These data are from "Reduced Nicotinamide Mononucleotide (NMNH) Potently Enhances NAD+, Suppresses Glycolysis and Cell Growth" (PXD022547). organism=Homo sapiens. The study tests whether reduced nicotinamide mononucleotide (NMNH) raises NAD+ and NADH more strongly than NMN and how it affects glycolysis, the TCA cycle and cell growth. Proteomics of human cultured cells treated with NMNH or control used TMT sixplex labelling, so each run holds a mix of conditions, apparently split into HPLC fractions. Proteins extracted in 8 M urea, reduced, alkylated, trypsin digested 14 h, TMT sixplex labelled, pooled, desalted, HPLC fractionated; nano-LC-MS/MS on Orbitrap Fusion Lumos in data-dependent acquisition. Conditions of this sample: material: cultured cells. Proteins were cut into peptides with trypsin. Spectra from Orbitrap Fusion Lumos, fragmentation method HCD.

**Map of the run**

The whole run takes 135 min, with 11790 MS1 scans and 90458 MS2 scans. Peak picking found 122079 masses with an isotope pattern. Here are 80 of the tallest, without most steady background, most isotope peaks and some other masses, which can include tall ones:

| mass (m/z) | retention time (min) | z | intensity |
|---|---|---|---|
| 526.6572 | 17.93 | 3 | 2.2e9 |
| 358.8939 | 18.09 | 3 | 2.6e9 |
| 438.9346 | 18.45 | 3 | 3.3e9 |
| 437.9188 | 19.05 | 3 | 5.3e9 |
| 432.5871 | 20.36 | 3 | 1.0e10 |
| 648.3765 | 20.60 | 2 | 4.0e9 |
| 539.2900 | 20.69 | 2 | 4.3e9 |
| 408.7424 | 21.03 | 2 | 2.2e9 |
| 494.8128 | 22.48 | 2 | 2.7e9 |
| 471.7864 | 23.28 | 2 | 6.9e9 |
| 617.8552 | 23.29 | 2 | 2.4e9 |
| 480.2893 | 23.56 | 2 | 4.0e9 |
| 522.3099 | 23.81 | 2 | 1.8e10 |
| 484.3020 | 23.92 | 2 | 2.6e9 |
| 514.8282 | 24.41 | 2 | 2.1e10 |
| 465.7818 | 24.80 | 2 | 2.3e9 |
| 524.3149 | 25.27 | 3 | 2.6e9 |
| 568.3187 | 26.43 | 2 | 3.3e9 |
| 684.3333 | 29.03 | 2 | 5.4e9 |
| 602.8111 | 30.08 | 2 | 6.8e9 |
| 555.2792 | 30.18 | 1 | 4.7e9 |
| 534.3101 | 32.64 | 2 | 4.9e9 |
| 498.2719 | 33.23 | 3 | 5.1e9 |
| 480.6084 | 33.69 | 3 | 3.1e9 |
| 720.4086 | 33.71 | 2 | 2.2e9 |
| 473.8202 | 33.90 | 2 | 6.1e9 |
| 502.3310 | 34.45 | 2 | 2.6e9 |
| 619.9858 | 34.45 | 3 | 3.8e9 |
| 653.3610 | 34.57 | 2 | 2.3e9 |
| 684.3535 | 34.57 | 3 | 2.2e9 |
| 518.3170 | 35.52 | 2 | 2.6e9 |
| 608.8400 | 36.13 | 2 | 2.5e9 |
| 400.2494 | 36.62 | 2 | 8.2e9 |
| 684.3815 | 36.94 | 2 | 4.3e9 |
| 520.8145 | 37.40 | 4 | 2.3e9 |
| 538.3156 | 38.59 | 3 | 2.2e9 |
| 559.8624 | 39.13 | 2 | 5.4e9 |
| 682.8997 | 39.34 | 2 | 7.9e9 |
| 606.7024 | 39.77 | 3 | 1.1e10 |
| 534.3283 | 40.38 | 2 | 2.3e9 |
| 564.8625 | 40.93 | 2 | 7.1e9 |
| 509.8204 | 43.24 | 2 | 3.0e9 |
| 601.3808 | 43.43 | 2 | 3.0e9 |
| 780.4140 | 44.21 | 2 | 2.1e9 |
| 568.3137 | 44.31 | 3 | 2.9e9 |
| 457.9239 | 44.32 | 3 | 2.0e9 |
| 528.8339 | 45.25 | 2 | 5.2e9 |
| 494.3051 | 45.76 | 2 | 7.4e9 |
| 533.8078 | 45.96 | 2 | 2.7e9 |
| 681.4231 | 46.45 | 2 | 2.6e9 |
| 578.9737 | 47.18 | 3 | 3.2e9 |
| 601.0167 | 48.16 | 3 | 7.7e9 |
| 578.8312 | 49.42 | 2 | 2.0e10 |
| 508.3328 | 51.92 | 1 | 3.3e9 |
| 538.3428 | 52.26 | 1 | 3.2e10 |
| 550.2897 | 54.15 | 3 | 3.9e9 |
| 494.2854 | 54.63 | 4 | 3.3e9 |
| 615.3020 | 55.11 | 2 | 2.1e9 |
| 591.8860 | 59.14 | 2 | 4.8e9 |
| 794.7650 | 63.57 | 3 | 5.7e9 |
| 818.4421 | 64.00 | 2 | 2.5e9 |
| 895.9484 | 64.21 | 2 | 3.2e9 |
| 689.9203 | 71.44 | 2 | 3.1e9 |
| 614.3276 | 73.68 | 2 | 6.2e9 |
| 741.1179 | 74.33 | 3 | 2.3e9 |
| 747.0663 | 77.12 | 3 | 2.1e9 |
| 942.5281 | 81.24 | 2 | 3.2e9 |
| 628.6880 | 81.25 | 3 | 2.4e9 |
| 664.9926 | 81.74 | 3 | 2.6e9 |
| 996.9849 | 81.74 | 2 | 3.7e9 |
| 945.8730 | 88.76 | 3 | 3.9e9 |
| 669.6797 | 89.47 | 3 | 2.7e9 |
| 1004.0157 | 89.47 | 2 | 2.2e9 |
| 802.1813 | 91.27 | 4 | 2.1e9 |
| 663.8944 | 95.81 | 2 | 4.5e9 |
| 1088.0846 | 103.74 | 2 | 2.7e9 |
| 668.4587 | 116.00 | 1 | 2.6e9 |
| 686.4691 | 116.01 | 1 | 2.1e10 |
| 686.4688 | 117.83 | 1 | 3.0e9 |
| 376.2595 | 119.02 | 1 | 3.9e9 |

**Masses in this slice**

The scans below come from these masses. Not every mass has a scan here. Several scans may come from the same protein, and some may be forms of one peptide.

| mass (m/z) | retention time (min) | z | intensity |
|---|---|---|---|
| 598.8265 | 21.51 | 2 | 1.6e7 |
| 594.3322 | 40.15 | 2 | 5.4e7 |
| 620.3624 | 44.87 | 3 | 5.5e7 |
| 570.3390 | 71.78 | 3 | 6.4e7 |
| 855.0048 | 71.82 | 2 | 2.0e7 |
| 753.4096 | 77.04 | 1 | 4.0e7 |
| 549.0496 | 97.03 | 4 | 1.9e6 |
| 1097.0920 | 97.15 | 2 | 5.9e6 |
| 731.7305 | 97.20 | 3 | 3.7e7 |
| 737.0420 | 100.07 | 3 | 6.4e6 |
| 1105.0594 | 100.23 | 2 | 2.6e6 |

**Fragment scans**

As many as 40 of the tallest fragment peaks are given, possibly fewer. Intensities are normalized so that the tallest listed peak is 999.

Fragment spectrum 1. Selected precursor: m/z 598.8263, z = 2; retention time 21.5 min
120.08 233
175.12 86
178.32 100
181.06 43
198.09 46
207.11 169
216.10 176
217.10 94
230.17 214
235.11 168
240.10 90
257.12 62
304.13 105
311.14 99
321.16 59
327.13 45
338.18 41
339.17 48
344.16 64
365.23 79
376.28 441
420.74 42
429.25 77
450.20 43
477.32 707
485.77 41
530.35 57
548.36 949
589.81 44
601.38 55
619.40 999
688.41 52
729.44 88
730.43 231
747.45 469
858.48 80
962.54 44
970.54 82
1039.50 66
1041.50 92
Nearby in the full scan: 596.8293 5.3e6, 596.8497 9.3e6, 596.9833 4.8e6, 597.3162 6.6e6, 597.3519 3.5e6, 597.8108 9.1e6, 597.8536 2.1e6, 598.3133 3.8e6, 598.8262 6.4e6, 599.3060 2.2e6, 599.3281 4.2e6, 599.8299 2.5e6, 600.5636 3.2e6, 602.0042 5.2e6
Assignments:
376.28 y1
477.32 y2
548.36 y3
619.40 y4
747.45 y5
962.54 y7
235.11 b2
450.20 b4
530.35 y3-H2O
601.38 y4-H2O
729.44 y5-H2O
730.43 y5-NH3
365.23 y5-H2O++
858.48 y6-NH3
429.25 y6-H2O++
217.10 b2-H2O
304.13 b3-H2O
207.11 a2
198.09 internal SQ-H2O
216.10 internal SQ
257.12 internal QQ
344.16 internal SQQ
120.08 immonium F
230.17 tag ion
Top hit: FSSQQAATK[+229.1629]
How sure: 99%
Also possible: none found
Protein: PC4 and SFRS1-interacting protein (PSIP1, O75475)

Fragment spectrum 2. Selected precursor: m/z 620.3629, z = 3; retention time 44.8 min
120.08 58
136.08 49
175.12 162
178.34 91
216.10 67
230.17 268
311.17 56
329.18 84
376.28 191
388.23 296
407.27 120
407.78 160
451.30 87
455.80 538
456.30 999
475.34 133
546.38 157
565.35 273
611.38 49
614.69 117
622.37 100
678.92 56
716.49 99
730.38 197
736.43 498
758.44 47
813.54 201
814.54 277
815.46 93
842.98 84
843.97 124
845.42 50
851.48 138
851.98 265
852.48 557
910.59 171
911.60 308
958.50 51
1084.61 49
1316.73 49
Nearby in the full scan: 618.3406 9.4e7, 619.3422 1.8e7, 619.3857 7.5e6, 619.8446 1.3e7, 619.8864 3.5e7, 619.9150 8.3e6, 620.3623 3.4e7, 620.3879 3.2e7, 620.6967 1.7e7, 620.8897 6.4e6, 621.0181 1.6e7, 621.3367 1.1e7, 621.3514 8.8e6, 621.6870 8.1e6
Assignments:
175.12 y1
388.23 y3
730.38 y6
845.42 y7
958.50 y8
758.44 y11++
451.30 b4++
565.35 b6++
622.37 b7++
678.92 b8++
736.43 b9++
842.98 b11++
614.69 precursor-NH3+++
230.17 tag ion
Top hit: [+229.1629]-NSLK[+229.1629]IDNLDVNR
How sure: 99%
Also possible: none found
Protein: PC4 and SFRS1-interacting protein (PSIP1, O75475)

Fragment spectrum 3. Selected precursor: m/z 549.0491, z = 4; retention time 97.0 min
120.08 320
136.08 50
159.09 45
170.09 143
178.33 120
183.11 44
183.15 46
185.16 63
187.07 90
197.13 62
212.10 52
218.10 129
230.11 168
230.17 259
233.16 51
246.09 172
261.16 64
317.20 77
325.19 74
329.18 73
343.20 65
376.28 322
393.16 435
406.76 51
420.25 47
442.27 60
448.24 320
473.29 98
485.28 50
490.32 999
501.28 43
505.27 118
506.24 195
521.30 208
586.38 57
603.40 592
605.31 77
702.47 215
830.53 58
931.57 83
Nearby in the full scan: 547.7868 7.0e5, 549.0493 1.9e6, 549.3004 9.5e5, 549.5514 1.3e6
Assignments:
376.28 y1
490.32 y2
603.40 y3
702.47 y4
830.53 y5
931.57 y6
246.09 b2
393.16 b3
506.24 b4
605.31 b5
473.29 y2-NH3
586.38 y3-NH3
218.10 a2
187.07 internal GE
212.10 internal TQ-H2O
230.11 internal TQ
233.16 internal FL-CO
261.16 internal FL
325.19 internal ITQ-H2O
329.18 internal TQV
343.20 internal ITQ
442.27 internal VITQ
120.08 immonium F
230.17 tag ion
Top hit: NMFLVGEGDSVITQVLNK[+229.1629]
How sure: 99%
Also possible: none found
Protein: PC4 and SFRS1-interacting protein (PSIP1, O75475)

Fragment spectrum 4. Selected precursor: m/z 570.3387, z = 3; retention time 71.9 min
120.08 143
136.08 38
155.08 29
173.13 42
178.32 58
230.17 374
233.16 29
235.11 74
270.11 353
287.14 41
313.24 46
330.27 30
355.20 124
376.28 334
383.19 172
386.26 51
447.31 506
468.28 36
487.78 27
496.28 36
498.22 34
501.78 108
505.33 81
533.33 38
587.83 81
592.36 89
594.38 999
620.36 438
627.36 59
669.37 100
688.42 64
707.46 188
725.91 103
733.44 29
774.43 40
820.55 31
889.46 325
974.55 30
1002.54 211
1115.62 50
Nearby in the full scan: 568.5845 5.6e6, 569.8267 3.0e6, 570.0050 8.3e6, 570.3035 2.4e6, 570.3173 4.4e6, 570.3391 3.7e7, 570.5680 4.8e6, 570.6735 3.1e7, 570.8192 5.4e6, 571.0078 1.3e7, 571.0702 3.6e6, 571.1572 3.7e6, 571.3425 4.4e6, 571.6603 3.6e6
Assignments:
376.28 y1
447.31 y2
594.38 y3
707.46 y4
820.55 y5
620.36 b3
774.43 b5
889.46 b6
1002.54 b7
501.78 b7++
1115.62 b8
235.11 a2
592.36 a3
974.55 a7
155.08 internal PG
270.11 internal PGD
383.19 internal PGDL
496.28 internal PGDLI
505.33 internal FK[+229.1629]
627.36 internal K[+229.1629]PGD
120.08 immonium F
230.17 tag ion
Top hit: DFK[+229.1629]PGDLIFAK[+229.1629]
How sure: 99%
Also possible: none found
Protein: PC4 and SFRS1-interacting protein (PSIP1, O75475)

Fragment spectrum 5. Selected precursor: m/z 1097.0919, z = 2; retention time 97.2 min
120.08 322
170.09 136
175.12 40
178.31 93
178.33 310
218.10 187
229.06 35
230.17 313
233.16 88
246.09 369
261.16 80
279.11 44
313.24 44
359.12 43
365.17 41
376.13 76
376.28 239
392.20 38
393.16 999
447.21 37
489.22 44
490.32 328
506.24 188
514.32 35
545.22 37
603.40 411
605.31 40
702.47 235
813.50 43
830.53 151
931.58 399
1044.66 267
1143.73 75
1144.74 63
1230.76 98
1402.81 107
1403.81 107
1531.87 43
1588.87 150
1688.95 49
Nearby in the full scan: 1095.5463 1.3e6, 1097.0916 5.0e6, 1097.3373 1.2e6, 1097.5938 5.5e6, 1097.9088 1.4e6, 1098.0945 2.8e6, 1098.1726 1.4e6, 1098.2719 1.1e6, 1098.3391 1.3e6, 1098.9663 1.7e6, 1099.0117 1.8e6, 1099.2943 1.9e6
Same neutral mass as scan 3, at another charge and at about the same time. The peaks in common include scan 3's b4, b5, y1, y2, y3, y4, y5 and y6.
Assignments:
376.28 y1
490.32 y2
603.40 y3
702.47 y4
830.53 y5
931.58 y6
1044.66 y7
1143.73 y8
1230.76 y9
1402.81 y11
1588.87 y13
246.09 b2
393.16 b3
506.24 b4
605.31 b5
813.50 y5-NH3
229.06 b2-NH3
376.13 b3-NH3
489.22 b4-NH3
218.10 a2
365.17 a3
233.16 internal FL-CO
261.16 internal FL
279.11 internal MF
359.12 internal GEGD
392.20 internal MFL
120.08 immonium F
230.17 tag ion
1403.81 y11 M+1
Top hit: NMFLVGEGDSVITQVLNK[+229.1629]
How sure: 99%
Also possible: none found
Protein: PC4 and SFRS1-interacting protein (PSIP1, O75475)

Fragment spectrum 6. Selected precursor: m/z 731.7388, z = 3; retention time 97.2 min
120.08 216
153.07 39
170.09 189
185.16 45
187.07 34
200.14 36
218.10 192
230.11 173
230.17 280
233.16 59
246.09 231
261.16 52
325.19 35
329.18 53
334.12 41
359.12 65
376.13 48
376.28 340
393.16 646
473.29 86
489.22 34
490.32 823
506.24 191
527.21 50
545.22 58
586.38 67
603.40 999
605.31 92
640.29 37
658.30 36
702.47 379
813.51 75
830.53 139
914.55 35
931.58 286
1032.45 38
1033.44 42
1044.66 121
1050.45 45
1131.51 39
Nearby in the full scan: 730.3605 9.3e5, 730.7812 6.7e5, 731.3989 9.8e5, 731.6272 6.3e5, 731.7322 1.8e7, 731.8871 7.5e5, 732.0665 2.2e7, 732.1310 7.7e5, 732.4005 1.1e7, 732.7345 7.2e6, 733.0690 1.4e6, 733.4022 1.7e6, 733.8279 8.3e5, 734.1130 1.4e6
The same neutral mass as scan 5, in a different charge state and at about the same time. Recurring here: that scan's b5, y1, y2, y3, y4, y5, y6 and y7.
Assignments:
376.28 y1
490.32 y2
603.40 y3
702.47 y4
830.53 y5
931.58 y6
1044.66 y7
246.09 b2
393.16 b3
506.24 b4
605.31 b5
1050.45 b10
473.29 y2-NH3
586.38 y3-NH3
813.51 y5-NH3
914.55 y6-NH3
376.13 b3-NH3
489.22 b4-NH3
1032.45 b10-H2O
1131.51 b11-H2O
218.10 a2
187.07 internal GE
230.11 internal TQ
233.16 internal FL-CO
261.16 internal FL
329.18 internal TQV
359.12 internal GEGD
120.08 immonium F
230.17 tag ion
1033.44 b10-H2O M+1
Top hit: NMFLVGEGDSVITQVLNK[+229.1629]
How sure: 90%
Also possible: none found
Protein: PC4 and SFRS1-interacting protein (PSIP1, O75475)

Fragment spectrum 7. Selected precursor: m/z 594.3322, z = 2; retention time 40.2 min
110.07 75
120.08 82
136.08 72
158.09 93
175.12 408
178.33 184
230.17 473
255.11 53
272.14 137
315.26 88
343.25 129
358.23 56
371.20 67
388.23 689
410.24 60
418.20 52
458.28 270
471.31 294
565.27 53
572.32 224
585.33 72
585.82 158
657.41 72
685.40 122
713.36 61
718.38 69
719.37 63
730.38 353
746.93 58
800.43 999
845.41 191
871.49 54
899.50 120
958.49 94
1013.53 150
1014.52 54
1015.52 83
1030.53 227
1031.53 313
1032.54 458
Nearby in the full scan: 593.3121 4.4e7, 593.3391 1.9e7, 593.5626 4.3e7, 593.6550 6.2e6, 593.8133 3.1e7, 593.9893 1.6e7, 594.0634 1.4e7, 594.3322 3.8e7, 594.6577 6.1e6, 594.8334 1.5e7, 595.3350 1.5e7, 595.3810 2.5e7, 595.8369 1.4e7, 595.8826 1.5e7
Relative to scan 2, this peptide measures about 671.42 Da lighter. The peaks in common include scan 2's y1, y3, y6 and y7.
Assignments:
175.12 y1
388.23 y3
730.38 y6
845.41 y7
343.25 b1
458.28 b2
572.32 b3
685.40 b4
800.43 b5
899.50 b6
1013.53 b7
158.09 y1-NH3
272.14 y2-NH3
371.20 y3-NH3
713.36 y6-NH3
315.26 a1
657.41 a4
585.33 precursor-H2O++
585.82 precursor-NH3++
230.17 tag ion
Top hit: [+229.1629]-IDNLDVNR
How sure: 99%
Also possible: none found
Protein: PC4 and SFRS1-interacting protein (PSIP1, O75475)

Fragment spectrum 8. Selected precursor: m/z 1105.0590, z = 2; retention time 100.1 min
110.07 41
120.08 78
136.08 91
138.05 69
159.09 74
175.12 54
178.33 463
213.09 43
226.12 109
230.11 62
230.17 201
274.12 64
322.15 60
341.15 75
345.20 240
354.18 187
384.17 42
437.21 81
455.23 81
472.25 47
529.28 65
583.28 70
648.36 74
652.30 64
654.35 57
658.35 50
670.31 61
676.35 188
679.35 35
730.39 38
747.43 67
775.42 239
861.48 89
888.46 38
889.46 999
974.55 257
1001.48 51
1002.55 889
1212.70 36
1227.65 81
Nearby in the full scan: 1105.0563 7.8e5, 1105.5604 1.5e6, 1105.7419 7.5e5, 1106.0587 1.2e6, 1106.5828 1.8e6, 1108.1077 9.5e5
Assignments:
345.20 b1
529.28 b3
676.35 b4
775.42 b5
889.46 b6
1002.55 b7
1227.65 b9
648.36 a4
747.43 a5
974.55 a7
226.12 internal PQ
230.11 internal QT
274.12 internal SW
354.18 internal PQQ
455.23 internal PQQT
583.28 internal PQQTQ
658.35 internal PSFVNI
120.08 immonium F
136.08 immonium Y
159.09 immonium W
230.17 tag ion
Top hit: [+229.1629]-DPSFVNIPQQTQSWYLG
How sure: 90%
Also possible: none found
Protein: Nuclear factor 1 A-type (NFIA, Q12857)

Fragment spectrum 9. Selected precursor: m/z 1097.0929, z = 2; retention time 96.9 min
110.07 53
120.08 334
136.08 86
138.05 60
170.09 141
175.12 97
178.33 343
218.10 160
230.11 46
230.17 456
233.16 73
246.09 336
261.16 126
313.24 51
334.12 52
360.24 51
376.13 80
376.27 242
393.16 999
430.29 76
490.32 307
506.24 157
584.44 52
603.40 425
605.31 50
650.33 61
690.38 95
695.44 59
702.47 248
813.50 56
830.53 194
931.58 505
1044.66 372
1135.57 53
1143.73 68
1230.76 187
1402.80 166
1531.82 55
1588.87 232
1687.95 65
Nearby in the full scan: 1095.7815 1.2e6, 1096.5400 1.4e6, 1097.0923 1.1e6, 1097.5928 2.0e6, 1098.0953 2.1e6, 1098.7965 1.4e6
The same precursor as scan 5 and at about the same time. Recurring here: scan 5's y4, y5, y6, y7, y8, y9, y11 and y13.
Assignments:
376.27 y1
490.32 y2
603.40 y3
702.47 y4
830.53 y5
931.58 y6
1044.66 y7
1143.73 y8
1230.76 y9
1402.80 y11
1588.87 y13
1687.95 y14
246.09 b2
393.16 b3
506.24 b4
605.31 b5
813.50 y5-NH3
376.13 b3-NH3
218.10 a2
230.11 internal TQ
233.16 internal FL-CO
261.16 internal FL
120.08 immonium F
230.17 tag ion
Top hit: NMFLVGEGDSVITQVLNK[+229.1629]
How sure: 99%
Also possible: none found
Protein: PC4 and SFRS1-interacting protein (PSIP1, O75475)

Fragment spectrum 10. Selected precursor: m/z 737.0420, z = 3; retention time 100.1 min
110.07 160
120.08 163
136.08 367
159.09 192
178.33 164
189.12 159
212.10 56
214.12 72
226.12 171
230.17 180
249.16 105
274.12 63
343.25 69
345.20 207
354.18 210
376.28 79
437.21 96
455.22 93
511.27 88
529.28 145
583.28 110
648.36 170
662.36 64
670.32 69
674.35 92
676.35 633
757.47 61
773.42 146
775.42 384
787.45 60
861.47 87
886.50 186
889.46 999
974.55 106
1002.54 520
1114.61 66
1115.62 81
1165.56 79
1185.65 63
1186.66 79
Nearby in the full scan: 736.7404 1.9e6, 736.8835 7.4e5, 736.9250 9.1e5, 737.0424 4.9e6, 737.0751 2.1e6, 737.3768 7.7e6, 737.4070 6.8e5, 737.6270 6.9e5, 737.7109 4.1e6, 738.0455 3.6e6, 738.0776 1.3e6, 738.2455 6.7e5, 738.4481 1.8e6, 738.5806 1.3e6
Same neutral mass as scan 8, at another charge and at about the same time. Recurring here: that scan's b1, b3, b4, b5, b6 and b7.
Assignments:
189.12 y2
345.20 b1
529.28 b3
676.35 b4
775.42 b5
889.46 b6
1002.54 b7
511.27 b3-H2O
648.36 a4
861.47 a6
974.55 a7
214.12 internal VN
226.12 internal PQ
274.12 internal SW
354.18 internal PQQ
455.22 internal PQQT
583.28 internal PQQTQ
670.32 internal PQQTQS
120.08 immonium F
136.08 immonium Y
159.09 immonium W
230.17 tag ion
Top hit: [+229.1629]-DPSFVNIPQQTQSWYLG
How sure: 90%
Also possible: none found
Protein: Nuclear factor 1 A-type (NFIA, Q12857)
Further peaks fit a co-eluting peptide: [+229.1629]-ILTEAEIDAHLVALAERD [z=3] - y6 674.35, b5 757.47, y7 773.42, y8 886.50, b8 1114.61, b9 1185.65

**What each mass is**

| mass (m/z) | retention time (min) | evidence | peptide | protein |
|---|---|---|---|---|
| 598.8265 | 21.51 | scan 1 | FSSQQAATK[+229.1629] | PSIP1 |
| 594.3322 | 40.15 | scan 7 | [+229.1629]-IDNLDVNR | PSIP1 |
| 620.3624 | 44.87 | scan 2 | [+229.1629]-NSLK[+229.1629]IDNLDVNR | PSIP1 |
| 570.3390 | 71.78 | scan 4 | DFK[+229.1629]PGDLIFAK[+229.1629] | PSIP1 |
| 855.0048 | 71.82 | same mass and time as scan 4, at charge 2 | DFK[+229.1629]PGDLIFAK[+229.1629] | PSIP1 |
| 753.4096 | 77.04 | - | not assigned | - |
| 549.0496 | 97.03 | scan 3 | NMFLVGEGDSVITQVLNK[+229.1629] | PSIP1 |
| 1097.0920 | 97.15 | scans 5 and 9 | NMFLVGEGDSVITQVLNK[+229.1629] | PSIP1 |
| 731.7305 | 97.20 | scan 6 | NMFLVGEGDSVITQVLNK[+229.1629] | PSIP1 |
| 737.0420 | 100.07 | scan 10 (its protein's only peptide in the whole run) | [+229.1629]-DPSFVNIPQQTQSWYLG | NFIA (rests on one peptide) |
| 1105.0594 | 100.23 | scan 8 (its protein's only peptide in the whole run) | [+229.1629]-DPSFVNIPQQTQSWYLG | NFIA (rests on one peptide) |

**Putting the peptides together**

- Scans 1, 2, 3, 4, 5, 6, 7 and 9: 5 peptides of PC4 and SFRS1-interacting protein (PSIP1, O75475). These scans cover residues 4-14, 92-100, 361-372 and 425-442 of its 530 residues.